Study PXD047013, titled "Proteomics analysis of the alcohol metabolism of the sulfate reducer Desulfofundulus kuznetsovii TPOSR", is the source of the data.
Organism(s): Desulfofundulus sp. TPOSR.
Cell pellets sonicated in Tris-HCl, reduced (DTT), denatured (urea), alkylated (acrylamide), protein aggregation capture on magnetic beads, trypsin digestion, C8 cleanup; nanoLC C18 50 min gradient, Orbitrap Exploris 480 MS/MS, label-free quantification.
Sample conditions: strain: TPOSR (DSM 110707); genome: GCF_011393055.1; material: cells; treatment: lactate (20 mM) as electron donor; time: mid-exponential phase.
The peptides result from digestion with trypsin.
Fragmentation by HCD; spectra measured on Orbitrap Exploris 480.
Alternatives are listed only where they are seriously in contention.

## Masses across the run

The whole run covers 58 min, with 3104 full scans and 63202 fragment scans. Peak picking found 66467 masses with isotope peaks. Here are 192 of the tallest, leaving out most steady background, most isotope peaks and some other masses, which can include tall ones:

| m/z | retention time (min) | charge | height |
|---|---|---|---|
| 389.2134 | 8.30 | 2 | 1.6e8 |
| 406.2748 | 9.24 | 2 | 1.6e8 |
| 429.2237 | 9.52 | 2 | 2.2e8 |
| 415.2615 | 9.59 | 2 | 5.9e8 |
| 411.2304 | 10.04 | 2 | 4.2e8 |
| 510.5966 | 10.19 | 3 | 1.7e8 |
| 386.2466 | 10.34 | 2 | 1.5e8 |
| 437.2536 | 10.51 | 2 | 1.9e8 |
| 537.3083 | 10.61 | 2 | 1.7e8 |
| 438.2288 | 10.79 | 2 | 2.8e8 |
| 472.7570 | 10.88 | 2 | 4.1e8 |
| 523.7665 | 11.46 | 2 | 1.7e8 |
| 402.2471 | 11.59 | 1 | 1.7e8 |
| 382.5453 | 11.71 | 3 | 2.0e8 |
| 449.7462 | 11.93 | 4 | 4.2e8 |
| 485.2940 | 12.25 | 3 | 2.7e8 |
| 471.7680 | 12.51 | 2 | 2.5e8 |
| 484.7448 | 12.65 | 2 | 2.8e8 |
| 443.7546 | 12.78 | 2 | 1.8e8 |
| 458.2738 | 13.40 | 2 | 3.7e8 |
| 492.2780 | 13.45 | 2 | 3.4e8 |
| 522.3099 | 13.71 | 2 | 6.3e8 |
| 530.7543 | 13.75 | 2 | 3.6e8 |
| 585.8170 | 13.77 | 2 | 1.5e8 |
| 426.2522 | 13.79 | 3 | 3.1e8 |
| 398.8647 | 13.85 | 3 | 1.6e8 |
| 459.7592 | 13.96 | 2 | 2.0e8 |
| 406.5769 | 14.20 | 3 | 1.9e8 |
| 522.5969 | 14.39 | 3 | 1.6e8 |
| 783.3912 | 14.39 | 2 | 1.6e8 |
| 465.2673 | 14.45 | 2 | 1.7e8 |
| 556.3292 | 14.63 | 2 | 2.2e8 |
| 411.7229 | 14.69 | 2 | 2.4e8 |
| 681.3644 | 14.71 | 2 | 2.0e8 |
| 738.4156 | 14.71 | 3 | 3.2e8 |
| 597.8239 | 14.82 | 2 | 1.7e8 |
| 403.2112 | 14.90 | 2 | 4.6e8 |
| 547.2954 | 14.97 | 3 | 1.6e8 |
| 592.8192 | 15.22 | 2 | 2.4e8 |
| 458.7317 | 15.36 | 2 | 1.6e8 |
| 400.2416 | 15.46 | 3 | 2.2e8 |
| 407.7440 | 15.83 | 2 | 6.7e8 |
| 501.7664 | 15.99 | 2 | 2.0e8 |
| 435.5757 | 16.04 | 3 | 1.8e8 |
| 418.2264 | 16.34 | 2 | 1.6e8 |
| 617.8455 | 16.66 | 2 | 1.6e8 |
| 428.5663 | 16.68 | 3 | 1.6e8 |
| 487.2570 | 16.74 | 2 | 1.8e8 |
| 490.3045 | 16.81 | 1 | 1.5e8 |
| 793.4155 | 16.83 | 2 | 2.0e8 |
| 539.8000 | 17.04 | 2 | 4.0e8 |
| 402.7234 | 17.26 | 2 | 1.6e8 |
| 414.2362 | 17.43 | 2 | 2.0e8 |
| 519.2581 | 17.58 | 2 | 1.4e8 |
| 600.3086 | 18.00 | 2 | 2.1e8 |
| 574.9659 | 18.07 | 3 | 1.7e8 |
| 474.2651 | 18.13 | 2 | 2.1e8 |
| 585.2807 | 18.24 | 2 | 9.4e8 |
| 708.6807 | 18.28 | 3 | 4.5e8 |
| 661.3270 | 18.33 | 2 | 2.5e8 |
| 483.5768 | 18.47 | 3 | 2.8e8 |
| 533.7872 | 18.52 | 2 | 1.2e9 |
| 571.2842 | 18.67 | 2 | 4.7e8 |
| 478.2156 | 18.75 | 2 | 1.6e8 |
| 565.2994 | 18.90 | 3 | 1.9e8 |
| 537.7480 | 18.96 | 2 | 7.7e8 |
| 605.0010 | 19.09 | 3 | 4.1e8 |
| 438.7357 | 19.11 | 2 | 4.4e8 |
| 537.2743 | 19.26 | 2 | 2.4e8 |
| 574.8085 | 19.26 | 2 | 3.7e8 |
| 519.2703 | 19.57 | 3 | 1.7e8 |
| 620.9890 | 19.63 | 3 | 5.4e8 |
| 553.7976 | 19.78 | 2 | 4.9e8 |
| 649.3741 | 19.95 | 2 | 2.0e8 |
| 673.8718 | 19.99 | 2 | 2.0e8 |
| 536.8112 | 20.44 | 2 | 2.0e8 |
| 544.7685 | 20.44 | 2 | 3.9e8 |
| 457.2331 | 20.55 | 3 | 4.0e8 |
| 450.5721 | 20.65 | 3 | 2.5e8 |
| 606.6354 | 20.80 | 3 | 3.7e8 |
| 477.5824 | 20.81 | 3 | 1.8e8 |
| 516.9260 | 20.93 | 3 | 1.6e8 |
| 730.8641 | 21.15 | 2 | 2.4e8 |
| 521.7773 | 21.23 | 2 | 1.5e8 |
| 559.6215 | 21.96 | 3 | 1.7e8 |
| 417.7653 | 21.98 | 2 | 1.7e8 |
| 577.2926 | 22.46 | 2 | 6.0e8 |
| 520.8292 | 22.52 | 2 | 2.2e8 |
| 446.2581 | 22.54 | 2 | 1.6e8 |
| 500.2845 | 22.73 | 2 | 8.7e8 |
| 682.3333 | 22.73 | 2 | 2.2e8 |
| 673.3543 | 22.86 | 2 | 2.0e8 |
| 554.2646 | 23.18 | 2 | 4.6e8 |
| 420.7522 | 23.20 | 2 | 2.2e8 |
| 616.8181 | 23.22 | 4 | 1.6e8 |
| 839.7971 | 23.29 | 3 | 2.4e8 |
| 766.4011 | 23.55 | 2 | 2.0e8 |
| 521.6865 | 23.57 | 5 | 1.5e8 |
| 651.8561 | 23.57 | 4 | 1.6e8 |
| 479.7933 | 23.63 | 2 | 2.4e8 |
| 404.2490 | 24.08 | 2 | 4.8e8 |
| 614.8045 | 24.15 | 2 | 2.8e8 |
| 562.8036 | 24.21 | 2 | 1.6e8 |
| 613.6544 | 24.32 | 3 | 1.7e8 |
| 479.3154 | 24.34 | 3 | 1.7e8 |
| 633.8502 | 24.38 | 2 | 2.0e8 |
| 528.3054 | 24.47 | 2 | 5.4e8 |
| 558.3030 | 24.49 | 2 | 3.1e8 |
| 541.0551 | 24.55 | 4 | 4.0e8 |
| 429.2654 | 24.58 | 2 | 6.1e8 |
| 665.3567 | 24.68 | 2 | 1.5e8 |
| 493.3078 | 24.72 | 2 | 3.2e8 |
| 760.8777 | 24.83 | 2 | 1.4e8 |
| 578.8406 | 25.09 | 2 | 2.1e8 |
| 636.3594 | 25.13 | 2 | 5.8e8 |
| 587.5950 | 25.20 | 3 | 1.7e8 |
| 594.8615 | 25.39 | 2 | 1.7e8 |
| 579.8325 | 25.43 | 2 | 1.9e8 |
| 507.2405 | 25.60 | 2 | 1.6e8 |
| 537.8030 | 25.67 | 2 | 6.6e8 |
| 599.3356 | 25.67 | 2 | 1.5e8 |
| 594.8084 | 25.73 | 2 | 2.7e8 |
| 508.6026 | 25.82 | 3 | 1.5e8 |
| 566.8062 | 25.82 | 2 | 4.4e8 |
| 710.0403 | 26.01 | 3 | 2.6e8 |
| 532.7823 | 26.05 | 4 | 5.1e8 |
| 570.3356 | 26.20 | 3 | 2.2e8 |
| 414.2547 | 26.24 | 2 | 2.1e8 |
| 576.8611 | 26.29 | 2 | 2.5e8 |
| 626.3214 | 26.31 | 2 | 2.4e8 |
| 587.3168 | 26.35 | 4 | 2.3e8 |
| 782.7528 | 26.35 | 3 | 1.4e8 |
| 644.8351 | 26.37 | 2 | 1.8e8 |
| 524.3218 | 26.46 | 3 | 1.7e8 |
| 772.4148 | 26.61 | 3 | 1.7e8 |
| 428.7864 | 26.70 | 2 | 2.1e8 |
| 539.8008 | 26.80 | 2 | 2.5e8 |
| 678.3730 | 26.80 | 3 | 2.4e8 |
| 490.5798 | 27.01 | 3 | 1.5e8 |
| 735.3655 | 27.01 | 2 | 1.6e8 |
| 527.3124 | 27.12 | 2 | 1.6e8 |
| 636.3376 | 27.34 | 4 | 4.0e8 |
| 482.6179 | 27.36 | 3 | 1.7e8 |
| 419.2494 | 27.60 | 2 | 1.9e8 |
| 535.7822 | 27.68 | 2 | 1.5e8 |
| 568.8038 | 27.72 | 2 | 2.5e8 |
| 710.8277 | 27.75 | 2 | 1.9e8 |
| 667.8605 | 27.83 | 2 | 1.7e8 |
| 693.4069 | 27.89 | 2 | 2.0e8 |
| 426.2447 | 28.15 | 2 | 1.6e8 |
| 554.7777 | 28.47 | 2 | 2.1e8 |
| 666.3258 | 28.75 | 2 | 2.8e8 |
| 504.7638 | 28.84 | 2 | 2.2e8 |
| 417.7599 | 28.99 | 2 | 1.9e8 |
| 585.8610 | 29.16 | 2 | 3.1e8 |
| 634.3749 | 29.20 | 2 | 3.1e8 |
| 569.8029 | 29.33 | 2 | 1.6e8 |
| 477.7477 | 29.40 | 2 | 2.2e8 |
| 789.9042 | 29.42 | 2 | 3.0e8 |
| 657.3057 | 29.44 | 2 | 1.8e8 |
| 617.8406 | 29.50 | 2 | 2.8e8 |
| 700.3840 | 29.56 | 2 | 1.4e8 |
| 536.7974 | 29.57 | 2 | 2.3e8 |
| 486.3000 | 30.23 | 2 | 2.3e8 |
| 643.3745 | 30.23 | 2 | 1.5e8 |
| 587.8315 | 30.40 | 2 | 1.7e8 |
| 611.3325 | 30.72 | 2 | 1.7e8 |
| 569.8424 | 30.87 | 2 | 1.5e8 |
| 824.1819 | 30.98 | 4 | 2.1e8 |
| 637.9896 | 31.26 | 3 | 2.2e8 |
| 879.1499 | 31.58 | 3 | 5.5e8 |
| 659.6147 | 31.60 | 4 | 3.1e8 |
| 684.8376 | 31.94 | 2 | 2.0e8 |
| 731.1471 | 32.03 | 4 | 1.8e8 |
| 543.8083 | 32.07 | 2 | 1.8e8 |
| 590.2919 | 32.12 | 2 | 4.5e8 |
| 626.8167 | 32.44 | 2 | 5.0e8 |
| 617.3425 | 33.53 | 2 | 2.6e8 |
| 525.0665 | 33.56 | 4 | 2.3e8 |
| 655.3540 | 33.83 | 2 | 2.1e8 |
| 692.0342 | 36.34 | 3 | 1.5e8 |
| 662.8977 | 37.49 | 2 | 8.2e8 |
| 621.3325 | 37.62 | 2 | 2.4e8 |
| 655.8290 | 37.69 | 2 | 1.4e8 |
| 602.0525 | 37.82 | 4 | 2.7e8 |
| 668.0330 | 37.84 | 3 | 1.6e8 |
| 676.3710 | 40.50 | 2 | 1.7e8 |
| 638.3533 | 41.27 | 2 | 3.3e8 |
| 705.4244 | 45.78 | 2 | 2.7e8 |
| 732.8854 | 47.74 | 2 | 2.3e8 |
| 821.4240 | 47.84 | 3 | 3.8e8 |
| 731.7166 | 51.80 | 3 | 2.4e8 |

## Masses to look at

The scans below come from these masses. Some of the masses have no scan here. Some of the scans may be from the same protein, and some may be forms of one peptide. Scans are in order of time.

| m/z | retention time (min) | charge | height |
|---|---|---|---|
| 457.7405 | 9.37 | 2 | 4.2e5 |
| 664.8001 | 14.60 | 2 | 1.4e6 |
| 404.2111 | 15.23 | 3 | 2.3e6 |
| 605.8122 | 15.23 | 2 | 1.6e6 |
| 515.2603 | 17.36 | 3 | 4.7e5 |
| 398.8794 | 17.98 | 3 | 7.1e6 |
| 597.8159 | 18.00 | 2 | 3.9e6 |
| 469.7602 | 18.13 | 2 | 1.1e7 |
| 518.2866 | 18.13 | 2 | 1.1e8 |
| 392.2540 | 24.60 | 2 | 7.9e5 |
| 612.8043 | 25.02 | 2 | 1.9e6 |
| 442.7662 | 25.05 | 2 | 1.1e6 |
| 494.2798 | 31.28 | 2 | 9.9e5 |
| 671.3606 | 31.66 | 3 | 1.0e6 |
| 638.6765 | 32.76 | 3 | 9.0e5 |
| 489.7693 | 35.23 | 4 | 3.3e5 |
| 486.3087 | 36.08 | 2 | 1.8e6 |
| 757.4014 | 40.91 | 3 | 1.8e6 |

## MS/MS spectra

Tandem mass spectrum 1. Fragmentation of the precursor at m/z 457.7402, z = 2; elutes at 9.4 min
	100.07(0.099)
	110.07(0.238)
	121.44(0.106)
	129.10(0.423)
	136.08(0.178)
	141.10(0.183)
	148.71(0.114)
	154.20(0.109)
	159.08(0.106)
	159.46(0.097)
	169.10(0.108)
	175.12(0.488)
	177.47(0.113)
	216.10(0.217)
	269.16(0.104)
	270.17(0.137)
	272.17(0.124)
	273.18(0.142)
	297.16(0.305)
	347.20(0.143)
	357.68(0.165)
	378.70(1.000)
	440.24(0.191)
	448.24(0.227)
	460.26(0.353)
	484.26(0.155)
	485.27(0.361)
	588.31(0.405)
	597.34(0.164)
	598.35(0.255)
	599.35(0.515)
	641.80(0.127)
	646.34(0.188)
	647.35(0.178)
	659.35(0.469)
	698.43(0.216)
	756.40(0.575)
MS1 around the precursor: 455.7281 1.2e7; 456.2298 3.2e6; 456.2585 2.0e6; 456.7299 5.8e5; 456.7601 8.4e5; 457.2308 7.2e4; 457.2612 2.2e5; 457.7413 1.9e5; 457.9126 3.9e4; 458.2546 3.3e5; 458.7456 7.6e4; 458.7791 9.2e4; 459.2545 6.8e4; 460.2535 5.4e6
Best match: ASPAQVEGR
Match confidence: 0.99
Other possibilities: none close
Source protein: DUF3786 domain-containing protein (SAMN02745219_03175, A0A1M6LKP3, Desulfofundulus thermosubterraneus)
Ion assignments:
175.12 → y1
460.26 → y4
588.31 → y5
659.35 → y6
756.40 → y7
378.70 → y7(2+)
159.08 → b2
297.16 → int(PAQ)

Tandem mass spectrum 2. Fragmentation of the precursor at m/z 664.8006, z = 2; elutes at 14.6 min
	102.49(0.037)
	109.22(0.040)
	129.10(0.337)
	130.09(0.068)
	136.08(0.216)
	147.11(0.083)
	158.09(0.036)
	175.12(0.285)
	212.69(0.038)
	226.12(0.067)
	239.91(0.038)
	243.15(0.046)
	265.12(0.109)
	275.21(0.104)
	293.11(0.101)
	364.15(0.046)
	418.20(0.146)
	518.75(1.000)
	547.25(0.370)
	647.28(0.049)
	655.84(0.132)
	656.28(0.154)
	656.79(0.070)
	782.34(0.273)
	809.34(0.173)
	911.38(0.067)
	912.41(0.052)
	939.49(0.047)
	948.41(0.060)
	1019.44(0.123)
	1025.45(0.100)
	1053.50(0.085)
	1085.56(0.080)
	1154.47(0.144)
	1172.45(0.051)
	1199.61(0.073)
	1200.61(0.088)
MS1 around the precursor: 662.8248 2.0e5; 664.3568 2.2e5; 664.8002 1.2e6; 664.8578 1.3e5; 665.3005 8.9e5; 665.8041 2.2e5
Best match: YEARFDENER
Match confidence: 0.99
Other possibilities: none close
Source protein: Uncharacterized protein (SAMN02745219_02948, A0A1M6KQQ0, Desulfofundulus thermosubterraneus)
Ion assignments:
175.12 → y1
418.20 → y3
547.25 → y4
809.34 → y6
518.75 → y8(2+)
293.11 → b2
364.15 → b3
782.34 → b6
911.38 → b7
1025.45 → b8
1154.47 → b9
158.09 → y1-NH3
948.41 → y7-NH3
1019.44 → y8-NH3
265.12 → a2
656.28 → precursor-NH3(2+)
136.08 → Imm-Y

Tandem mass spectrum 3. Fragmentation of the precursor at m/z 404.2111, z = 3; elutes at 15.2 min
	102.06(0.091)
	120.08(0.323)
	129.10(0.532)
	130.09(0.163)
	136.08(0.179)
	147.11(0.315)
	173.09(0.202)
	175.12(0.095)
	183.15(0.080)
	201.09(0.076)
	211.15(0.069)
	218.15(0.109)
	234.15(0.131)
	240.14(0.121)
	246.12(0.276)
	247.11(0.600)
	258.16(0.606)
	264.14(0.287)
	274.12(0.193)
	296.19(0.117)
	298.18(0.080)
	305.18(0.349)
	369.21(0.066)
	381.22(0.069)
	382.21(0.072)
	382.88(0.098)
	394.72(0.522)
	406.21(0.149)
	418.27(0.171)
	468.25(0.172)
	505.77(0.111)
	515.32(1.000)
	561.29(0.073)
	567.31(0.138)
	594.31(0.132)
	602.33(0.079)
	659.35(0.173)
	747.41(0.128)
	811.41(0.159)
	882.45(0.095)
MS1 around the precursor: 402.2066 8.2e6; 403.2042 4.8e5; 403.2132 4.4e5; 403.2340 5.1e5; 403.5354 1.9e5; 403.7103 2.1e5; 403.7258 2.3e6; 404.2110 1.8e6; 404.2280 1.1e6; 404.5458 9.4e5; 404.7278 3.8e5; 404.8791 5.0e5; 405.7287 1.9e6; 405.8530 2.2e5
Best match: AEKAPM(ox)VSFSK
Match confidence: 0.99
Other possibilities: none close
Source protein: Uncharacterized protein (SAMN02745219_02948, A0A1M6KQQ0, Desulfofundulus thermosubterraneus)
Ion assignments:
147.11 → y1
234.15 → y2
381.22 → y3
468.25 → y4
567.31 → y5
811.41 → y7
406.21 → y7(2+)
882.45 → y8
505.77 → y9(2+)
201.09 → b2
129.10 → y1-H2O
130.09 → y1-NH3
747.41 → y7-CH4SO
561.29 → y10-H2O(2+)
382.21 → b4-H2O
240.14 → b5-H2O(2+)
173.09 → a2
382.88 → precursor-CH4SO(3+)
102.06 → Imm-E
120.08 → Imm-F

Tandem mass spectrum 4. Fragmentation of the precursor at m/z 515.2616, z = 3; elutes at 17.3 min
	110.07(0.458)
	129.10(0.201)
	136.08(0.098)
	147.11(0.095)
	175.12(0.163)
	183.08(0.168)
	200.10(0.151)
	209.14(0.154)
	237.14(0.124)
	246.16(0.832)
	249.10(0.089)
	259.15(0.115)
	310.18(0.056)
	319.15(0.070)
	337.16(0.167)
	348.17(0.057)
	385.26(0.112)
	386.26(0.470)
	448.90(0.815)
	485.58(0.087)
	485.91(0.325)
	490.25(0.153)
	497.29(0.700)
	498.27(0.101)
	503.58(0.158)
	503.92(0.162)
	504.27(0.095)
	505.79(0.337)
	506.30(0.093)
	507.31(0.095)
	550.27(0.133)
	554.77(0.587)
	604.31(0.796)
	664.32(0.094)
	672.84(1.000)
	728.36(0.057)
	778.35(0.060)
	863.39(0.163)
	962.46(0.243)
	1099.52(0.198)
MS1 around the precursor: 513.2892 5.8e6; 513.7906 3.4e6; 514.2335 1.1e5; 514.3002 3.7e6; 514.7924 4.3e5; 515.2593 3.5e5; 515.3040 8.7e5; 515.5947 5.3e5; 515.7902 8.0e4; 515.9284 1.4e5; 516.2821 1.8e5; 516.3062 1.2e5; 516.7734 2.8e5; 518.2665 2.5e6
Best match: AQHVELAYDRDAR
Match confidence: 0.99
Other possibilities: none close
Source protein: Uncharacterized protein (SAMN02745219_02948, A0A1M6KQQ0, Desulfofundulus thermosubterraneus)
Ion assignments:
175.12 → y1
246.16 → y2
259.15 → y4(2+)
490.25 → y8(2+)
554.77 → y9(2+)
604.31 → y10(2+)
672.84 → y11(2+)
448.90 → y11(3+)
200.10 → b2
337.16 → b3
778.35 → y6-NH3
728.36 → y12-NH3(2+)
183.08 → b2-NH3
319.15 → b3-H2O
209.14 → int(HV-CO)
237.14 → int(HV)
110.07 → Imm-H
136.08 → Imm-Y

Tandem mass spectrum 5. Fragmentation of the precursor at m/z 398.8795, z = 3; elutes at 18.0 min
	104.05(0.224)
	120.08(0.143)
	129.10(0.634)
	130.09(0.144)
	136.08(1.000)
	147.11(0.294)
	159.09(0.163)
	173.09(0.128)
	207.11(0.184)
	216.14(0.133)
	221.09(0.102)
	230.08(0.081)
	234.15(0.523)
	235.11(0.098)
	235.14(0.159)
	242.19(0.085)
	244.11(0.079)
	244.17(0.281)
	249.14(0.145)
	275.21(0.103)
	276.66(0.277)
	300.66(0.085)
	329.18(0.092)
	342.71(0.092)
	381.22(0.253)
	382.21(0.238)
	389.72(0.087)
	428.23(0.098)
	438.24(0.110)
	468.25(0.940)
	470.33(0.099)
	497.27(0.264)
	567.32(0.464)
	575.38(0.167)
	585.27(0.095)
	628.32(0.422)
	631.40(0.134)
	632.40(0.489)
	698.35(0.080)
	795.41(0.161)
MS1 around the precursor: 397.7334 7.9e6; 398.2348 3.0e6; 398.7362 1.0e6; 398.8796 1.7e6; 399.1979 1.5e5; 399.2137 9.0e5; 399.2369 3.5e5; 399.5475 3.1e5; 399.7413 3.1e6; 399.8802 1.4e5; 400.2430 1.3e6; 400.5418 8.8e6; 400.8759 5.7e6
Compared with scan 3, the neutral mass is about 15.99 Da lighter. The peaks in common include scan 3's y1, y2, y3, y4 and y5. Shifted by that mass: that scan's y7 to 795.41.
Best match: AEKAPMVSFSK
Match confidence: 0.99
Other possibilities: none close
Source protein: Uncharacterized protein (SAMN02745219_02948, A0A1M6KQQ0, Desulfofundulus thermosubterraneus)
Ion assignments:
147.11 → y1
234.15 → y2
381.22 → y3
468.25 → y4
567.32 → y5
698.35 → y6
795.41 → y7
329.18 → b3
497.27 → b5
249.14 → b5(2+)
628.32 → b6
129.10 → y1-H2O
130.09 → y1-NH3
216.14 → y2-H2O
382.21 → b4-H2O
173.09 → a2
207.11 → int(SF-CO)
235.11 → int(SF)
428.23 → int(KAPM)
104.05 → Imm-M
120.08 → Imm-F

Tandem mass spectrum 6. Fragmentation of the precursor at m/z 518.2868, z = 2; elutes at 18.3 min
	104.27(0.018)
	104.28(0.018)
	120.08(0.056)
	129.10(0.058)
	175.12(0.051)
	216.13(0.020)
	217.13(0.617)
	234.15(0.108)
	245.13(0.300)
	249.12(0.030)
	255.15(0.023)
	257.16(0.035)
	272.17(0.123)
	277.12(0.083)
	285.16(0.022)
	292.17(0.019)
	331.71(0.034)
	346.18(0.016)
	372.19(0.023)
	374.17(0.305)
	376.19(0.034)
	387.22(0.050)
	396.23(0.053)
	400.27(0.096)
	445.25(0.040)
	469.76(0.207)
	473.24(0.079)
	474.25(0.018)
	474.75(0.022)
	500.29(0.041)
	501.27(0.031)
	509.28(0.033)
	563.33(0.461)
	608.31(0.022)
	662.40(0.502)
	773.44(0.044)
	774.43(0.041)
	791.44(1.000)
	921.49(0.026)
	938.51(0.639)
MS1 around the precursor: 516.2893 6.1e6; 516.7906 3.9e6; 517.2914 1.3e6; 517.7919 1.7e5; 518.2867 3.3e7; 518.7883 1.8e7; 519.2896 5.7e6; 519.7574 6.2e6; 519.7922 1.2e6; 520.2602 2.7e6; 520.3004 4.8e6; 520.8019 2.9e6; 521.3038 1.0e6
Best match: PFEVYKPR
Match confidence: 0.99
Other possibilities: none close
Source protein: Uncharacterized protein (SAMN02745219_02948, A0A1M6KQQ0, Desulfofundulus thermosubterraneus)
Ion assignments:
175.12 → y1
272.17 → y2
400.27 → y3
563.33 → y4
662.40 → y5
331.71 → y5(2+)
791.44 → y6
396.23 → y6(2+)
938.51 → y7
469.76 → y7(2+)
245.13 → b2
374.17 → b3
473.24 → b4
255.15 → y2-NH3
387.22 → y6-H2O(2+)
921.49 → y7-NH3
217.13 → a2
346.18 → a3
445.25 → a4
509.28 → precursor-H2O(2+)
249.12 → int(FE-CO)
277.12 → int(FE)
292.17 → int(YK)
376.19 → int(FEV)
120.08 → Imm-F

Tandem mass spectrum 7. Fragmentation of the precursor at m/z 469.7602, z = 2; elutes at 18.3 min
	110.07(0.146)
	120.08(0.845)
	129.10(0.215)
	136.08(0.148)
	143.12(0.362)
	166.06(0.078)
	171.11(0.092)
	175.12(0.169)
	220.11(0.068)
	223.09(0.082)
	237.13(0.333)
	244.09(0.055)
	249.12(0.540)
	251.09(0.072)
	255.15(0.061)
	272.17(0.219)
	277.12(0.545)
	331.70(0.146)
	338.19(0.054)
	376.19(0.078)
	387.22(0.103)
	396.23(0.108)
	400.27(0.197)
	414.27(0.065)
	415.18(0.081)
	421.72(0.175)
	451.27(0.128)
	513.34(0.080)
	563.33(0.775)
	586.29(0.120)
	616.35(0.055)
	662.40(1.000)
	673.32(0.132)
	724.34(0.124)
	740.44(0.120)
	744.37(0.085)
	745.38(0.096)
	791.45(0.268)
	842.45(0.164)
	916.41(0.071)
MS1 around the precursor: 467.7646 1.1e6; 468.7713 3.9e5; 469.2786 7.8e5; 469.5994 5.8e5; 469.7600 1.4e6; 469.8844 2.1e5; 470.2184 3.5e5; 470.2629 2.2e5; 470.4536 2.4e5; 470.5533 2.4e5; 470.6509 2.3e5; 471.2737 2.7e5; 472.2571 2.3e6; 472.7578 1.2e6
Relative to scan 6, the neutral mass is about 97.05 Da lighter. The two peak together, so the shorter may have broken off the longer in the ion source. The peaks in common include that scan's y1, y2, y3, y4, y5, y5(2+), y6 and y6(2+). Moved by the same mass: that scan's b3 to 277.12 (b2 here), b4 to 376.19 (b3 here).
Best match: FEVYKPR
Match confidence: 0.99
Other possibilities: none close
Source protein: Uncharacterized protein (SAMN02745219_02948, A0A1M6KQQ0, Desulfofundulus thermosubterraneus)
Ion assignments:
175.12 → y1
272.17 → y2
400.27 → y3
563.33 → y4
662.40 → y5
331.70 → y5(2+)
791.45 → y6
396.23 → y6(2+)
277.12 → b2
376.19 → b3
255.15 → y2-NH3
387.22 → y6-H2O(2+)
249.12 → a2
120.08 → Imm-F
136.08 → Imm-Y

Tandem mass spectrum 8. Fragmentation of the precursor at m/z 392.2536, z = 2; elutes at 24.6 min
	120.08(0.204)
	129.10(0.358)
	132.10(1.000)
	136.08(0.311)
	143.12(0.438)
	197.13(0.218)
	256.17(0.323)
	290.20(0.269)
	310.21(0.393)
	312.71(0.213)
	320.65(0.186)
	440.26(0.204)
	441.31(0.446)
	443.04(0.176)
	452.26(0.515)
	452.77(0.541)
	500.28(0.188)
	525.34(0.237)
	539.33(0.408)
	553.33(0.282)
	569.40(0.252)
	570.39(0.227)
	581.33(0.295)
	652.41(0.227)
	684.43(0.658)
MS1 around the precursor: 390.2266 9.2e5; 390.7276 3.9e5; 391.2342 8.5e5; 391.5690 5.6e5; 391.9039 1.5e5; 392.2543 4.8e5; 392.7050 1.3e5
Best match: VDPVLIK
Match confidence: 0.65
Other possibilities: something unlisted 0.35
Source protein: Type II secretion system protein GspE (GFC01_07600, A0A6N7IRM5, Desulfofundulus thermobenzoicus), if the peptide is right
Ion assignments:
569.40 → y5
684.43 → y6
129.10 → y1-H2O

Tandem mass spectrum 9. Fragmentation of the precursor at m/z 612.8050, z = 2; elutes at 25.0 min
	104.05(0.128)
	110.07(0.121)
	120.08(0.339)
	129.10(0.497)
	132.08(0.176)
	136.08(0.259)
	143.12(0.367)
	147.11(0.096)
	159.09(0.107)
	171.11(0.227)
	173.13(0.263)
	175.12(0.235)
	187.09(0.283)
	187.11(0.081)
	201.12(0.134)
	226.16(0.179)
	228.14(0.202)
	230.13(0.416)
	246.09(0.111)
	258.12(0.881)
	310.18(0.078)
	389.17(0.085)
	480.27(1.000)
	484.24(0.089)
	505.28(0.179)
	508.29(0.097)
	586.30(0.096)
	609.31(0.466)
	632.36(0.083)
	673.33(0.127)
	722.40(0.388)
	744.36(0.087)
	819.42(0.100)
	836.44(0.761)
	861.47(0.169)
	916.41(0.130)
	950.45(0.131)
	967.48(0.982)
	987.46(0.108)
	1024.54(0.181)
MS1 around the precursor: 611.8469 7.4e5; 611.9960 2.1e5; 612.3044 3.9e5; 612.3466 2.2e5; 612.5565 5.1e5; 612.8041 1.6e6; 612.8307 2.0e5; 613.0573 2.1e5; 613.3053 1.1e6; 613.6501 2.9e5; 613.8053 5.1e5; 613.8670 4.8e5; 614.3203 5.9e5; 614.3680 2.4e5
Best match: AWMNLEPAHR
Match confidence: 0.99
Other possibilities: none close
Source protein: DUF3786 domain-containing protein (SAMN02745219_03175, A0A1M6LKP3, Desulfofundulus thermosubterraneus)
Ion assignments:
175.12 → y1
480.27 → y4
609.31 → y5
722.40 → y6
836.44 → y7
967.48 → y8
484.24 → y8(2+)
258.12 → b2
389.17 → b3
819.42 → y7-NH3
950.45 → y8-NH3
230.13 → a2
228.14 → int(NL)
246.09 → int(MN)
104.05 → Imm-M
110.07 → Imm-H
159.09 → Imm-W

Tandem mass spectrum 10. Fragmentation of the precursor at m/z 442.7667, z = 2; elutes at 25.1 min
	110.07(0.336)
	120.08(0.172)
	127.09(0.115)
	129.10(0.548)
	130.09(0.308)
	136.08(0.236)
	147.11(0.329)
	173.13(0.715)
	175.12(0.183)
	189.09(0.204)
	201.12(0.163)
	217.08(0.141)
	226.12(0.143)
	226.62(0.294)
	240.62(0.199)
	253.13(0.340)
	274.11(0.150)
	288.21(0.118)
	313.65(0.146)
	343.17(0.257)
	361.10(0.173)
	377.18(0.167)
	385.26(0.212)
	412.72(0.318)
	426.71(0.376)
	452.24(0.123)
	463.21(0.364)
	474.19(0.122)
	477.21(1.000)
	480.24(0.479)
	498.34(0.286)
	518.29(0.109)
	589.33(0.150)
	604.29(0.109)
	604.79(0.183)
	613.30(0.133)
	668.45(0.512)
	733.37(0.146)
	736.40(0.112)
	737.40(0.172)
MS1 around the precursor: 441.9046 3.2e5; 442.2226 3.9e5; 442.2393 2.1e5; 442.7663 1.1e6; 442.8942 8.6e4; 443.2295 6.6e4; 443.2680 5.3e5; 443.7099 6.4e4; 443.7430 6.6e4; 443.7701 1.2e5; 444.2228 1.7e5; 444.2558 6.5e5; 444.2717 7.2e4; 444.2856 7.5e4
Best match: SEGIIPLR
Match confidence: 0.95
Other possibilities: none close
Source protein: 4-hydroxy-3-methylbut-2-enyl diphosphate reductase (ispH, A0A1M6HHQ0, Desulfofundulus thermosubterraneus)
Ion assignments:
175.12 → y1
288.21 → y2
385.26 → y3
498.34 → y4
668.45 → y6
217.08 → b2
274.11 → b3
189.09 → a2

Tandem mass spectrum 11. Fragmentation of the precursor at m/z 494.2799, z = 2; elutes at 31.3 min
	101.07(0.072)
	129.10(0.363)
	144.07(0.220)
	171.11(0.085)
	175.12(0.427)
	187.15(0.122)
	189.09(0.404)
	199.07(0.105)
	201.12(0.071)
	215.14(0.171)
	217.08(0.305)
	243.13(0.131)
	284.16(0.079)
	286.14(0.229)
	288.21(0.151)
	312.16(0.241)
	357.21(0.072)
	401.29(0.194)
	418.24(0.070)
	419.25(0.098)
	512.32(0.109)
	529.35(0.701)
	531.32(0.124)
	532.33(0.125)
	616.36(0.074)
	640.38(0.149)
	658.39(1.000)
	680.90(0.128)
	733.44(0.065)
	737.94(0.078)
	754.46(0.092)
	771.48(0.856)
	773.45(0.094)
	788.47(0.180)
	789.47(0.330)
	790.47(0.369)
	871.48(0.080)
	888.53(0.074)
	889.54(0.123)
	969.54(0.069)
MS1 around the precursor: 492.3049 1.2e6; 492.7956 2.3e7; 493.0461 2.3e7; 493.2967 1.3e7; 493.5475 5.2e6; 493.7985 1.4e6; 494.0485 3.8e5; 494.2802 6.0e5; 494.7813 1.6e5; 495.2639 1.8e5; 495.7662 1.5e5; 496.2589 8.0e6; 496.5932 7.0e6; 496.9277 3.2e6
Best match: DTLEQLIR
Match confidence: 0.98
Other possibilities: none close
Source protein: Polyprenyl synthetase (SAMN02745219_02525, A0A1M6J6G8, Desulfofundulus thermosubterraneus)
Ion assignments:
175.12 → y1
288.21 → y2
401.29 → y3
529.35 → y4
658.39 → y5
771.48 → y6
217.08 → b2
512.32 → y4-NH3
640.38 → y5-H2O
199.07 → b2-H2O
312.16 → b3-H2O
189.09 → a2
187.15 → int(TL-CO)
215.14 → int(TL)
243.13 → int(LE)
101.07 → Imm-Q

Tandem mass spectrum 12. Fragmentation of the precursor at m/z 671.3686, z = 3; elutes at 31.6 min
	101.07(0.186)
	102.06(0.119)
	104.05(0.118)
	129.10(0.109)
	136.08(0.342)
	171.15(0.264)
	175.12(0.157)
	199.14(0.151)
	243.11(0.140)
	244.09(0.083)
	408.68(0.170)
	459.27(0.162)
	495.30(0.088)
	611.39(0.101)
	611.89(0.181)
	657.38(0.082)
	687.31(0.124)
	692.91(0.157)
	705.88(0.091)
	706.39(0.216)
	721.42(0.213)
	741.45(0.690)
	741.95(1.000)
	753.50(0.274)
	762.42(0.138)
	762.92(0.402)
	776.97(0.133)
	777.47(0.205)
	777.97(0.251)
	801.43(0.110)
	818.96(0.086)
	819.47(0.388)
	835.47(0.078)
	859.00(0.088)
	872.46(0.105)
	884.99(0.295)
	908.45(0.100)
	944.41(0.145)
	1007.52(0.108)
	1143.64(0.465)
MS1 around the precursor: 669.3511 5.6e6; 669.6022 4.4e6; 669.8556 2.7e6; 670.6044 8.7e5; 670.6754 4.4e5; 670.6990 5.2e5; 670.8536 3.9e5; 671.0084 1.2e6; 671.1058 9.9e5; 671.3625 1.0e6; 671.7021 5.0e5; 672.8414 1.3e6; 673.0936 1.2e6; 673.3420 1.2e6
Best match: GGQMLILRPQPDVAEVMR with an M+2 precursor
Match confidence: 0.75
Other possibilities: something unlisted 0.25
Source protein: Anti-sigma factor antagonist (SAMN02745219_03303, A0A1M6M1U2, Desulfofundulus thermosubterraneus), if the peptide is right
Ion assignments:
175.12 → y1
705.88 → y12(2+)
762.42 → y13(2+)
818.96 → y14(2+)
243.11 → b3
101.07 → Imm-Q
102.06 → Imm-E
104.05 → Imm-M
706.39 → y12(2+) M+1
762.92 → y13(2+) M+1
819.47 → y14(2+) M+1

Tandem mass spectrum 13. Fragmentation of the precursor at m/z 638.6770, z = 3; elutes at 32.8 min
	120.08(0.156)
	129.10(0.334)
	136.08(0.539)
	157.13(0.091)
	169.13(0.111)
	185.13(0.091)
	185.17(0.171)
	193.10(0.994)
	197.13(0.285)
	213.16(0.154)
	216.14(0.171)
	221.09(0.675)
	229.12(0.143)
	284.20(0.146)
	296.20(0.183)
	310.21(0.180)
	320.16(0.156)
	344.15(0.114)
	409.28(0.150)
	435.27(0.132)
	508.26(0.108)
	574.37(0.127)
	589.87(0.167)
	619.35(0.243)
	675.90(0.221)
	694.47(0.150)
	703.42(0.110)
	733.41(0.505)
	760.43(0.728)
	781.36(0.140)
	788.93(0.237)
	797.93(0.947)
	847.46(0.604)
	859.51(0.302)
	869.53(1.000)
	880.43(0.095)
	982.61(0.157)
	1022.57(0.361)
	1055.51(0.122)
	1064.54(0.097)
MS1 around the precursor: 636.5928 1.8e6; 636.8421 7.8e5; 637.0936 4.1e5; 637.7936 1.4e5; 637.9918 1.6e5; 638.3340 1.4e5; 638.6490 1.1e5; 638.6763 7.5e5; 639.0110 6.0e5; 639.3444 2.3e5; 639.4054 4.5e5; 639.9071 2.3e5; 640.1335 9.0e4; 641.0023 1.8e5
Best match: GYVEDLSKYVGETVRAK
Match confidence: 0.99
Other possibilities: none close
Source protein: 4-hydroxy-3-methylbut-2-enyl diphosphate reductase (ispH, A0A1M6HHQ0, Desulfofundulus thermosubterraneus)
Ion assignments:
574.37 → y5
703.42 → y6
760.43 → y7
859.51 → y8
1022.57 → y9
619.35 → y11(2+)
675.90 → y12(2+)
733.41 → y13(2+)
797.93 → y14(2+)
847.46 → y15(2+)
221.09 → b2
320.16 → b3
1055.51 → b9
129.10 → y1-H2O
788.93 → y14-H2O(2+)
193.10 → a2
216.14 → int(SK)
229.12 → int(VE)
344.15 → int(VED)
136.08 → Imm-Y
Probable co-eluting peptide: VPVLPVAVINTR (2+, m/z 639.41): b2 197.13, b3 296.20, b4 409.28, y8 869.53, y9 982.61

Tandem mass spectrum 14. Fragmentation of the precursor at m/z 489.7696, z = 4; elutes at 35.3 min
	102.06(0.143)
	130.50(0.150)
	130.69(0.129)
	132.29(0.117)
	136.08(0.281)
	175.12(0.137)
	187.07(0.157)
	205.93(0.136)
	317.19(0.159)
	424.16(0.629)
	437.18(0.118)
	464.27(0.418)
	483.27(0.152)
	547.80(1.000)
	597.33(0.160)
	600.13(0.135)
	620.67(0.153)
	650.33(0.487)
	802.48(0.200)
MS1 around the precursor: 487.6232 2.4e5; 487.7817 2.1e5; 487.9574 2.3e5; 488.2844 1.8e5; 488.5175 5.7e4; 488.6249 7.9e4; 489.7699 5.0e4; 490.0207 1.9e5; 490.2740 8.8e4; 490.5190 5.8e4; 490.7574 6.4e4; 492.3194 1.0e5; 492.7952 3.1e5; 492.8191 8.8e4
Best match: VAHRPGALYEVLGEFAAR
Match confidence: 0.90
Other possibilities: none close
Source protein: Prephenate dehydratase (SAMN02745219_00385, A0A1M6BC41, Desulfofundulus thermosubterraneus)
Ion assignments:
175.12 → y1
317.19 → y3
650.33 → y6
464.27 → b4
802.48 → b8
483.27 → b9(2+)
547.80 → b10(2+)
597.33 → b11(2+)
187.07 → int(GE)
102.06 → Imm-E
136.08 → Imm-Y

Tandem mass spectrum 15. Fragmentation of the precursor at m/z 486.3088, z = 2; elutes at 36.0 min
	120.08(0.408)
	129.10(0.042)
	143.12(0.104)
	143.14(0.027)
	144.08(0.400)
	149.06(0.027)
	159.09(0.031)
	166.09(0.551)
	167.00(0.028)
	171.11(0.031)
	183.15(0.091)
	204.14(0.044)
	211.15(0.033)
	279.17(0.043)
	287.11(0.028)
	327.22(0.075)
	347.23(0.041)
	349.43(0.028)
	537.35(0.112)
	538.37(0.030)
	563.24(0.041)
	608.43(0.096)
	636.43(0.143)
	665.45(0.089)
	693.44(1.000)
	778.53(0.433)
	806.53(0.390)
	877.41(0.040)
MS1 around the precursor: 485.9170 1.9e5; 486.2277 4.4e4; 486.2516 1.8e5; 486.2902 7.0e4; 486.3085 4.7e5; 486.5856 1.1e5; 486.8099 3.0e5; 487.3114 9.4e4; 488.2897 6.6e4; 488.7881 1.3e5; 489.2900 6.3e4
Best match: AVRPLVGIF
Match confidence: 0.99
Other possibilities: none close
Source protein: DUF3786 domain-containing protein (SAMN02745219_03175, A0A1M6LKP3, Desulfofundulus thermosubterraneus)
Ion assignments:
166.09 → y1
279.17 → y2
171.11 → b2
327.22 → b3
537.35 → b5
636.43 → b6
693.44 → b7
347.23 → b7(2+)
806.53 → b8
143.12 → a2
608.43 → a6
665.45 → a7
778.53 → a8
183.15 → int(PL-CO)
211.15 → int(PL)
120.08 → Imm-F

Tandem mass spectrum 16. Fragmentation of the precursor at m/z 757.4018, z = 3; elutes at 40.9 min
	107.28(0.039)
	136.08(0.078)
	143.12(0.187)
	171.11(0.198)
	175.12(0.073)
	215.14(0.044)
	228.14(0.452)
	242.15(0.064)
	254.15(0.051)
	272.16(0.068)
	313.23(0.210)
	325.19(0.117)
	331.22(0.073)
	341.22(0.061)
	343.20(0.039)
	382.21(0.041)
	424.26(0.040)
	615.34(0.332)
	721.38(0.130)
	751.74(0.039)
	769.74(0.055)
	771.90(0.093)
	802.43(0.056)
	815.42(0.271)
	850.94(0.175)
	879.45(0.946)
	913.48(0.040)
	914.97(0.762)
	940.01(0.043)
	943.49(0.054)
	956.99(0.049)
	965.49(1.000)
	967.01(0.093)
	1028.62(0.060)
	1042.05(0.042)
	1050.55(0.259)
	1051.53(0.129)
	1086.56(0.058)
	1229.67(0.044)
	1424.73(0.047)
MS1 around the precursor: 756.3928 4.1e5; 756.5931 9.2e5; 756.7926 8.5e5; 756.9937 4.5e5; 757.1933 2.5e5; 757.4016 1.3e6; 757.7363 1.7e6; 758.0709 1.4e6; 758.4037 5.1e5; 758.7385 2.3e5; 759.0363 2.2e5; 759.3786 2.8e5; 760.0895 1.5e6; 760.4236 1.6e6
Best match: VAGLTAGASTPDWIIEEVERR
Match confidence: 0.99
Other possibilities: none close
Source protein: 4-hydroxy-3-methylbut-2-enyl diphosphate reductase (ispH, A0A1M6HHQ0, Desulfofundulus thermosubterraneus)
Ion assignments:
175.12 → y1
331.22 → y2
1229.67 → y9
615.34 → y9(2+)
721.38 → y11(2+)
771.90 → y12(2+)
815.42 → y13(2+)
850.94 → y14(2+)
879.45 → y15(2+)
914.97 → y16(2+)
965.49 → y17(2+)
1050.55 → y19(2+)
171.11 → b2
228.14 → b3
341.22 → b4
913.48 → y7-NH3
1424.73 → y11-NH3
424.26 → b5-H2O
143.12 → a2
313.23 → a4
215.14 → int(LT)
242.15 → int(AGL)
254.15 → int(GLT-H2O)
272.16 → int(GLT)
343.20 → int(AGLT)

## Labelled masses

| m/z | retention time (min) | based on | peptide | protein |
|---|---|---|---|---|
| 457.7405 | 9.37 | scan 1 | ASPAQVEGR | DUF3786 domain-containing protein (A0A1M6LKP3) |
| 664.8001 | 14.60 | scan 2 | YEARFDENER | Uncharacterized protein (A0A1M6KQQ0) |
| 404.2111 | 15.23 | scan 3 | AEKAPM(ox)VSFSK | Uncharacterized protein (A0A1M6KQQ0) |
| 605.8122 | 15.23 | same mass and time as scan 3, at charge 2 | AEKAPM(ox)VSFSK | Uncharacterized protein (A0A1M6KQQ0) |
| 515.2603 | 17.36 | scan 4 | AQHVELAYDRDAR | Uncharacterized protein (A0A1M6KQQ0) |
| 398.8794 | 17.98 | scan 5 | AEKAPMVSFSK | Uncharacterized protein (A0A1M6KQQ0) |
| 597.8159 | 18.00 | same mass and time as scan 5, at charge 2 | AEKAPMVSFSK | Uncharacterized protein (A0A1M6KQQ0) |
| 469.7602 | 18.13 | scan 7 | FEVYKPR | Uncharacterized protein (A0A1M6KQQ0) |
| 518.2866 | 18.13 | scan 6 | PFEVYKPR | Uncharacterized protein (A0A1M6KQQ0) |
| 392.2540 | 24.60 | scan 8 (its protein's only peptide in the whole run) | VDPVLIK (uncertain) | Type II secretion system protein GspE (A0A6N7IRM5), if the peptide is right (rests on one peptide) |
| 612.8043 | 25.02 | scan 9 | AWMNLEPAHR | DUF3786 domain-containing protein (A0A1M6LKP3) |
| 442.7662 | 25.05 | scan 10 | SEGIIPLR | ispH |
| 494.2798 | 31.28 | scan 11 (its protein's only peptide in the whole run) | DTLEQLIR | Polyprenyl synthetase (A0A1M6J6G8) (rests on one peptide) |
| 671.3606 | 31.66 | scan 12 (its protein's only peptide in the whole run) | GGQMLILRPQPDVAEVMR with an M+2 precursor (uncertain) | Anti-sigma factor antagonist (A0A1M6M1U2), if the peptide is right (rests on one peptide) |
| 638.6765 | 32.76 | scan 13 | GYVEDLSKYVGETVRAK | ispH |
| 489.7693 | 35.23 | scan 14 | VAHRPGALYEVLGEFAAR | Prephenate dehydratase (A0A1M6BC41) |
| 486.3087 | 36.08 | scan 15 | AVRPLVGIF | DUF3786 domain-containing protein (A0A1M6LKP3) |
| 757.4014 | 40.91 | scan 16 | VAGLTAGASTPDWIIEEVERR | ispH |

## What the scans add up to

- Scans 1, 9 and 15: 3 peptides of DUF3786 domain-containing protein (SAMN02745219_03175, A0A1M6LKP3, Desulfofundulus thermosubterraneus). These scans cover residues 2-11, 82-90 and 111-119 of its 204 residues.
- Scans 2, 3, 4, 5, 6 and 7: 5 peptides of Uncharacterized protein (SAMN02745219_02948, A0A1M6KQQ0, Desulfofundulus thermosubterraneus). These scans cover residues 2-9, 13-23, 38-50 and 86-95 of its 108 residues.
- Scans 10, 13 and 16: 3 peptides of 4-hydroxy-3-methylbut-2-enyl diphosphate reductase (ispH, A0A1M6HHQ0, Desulfofundulus thermosubterraneus). These scans cover residues 232-252, 368-375 and 465-481 of its 709 residues.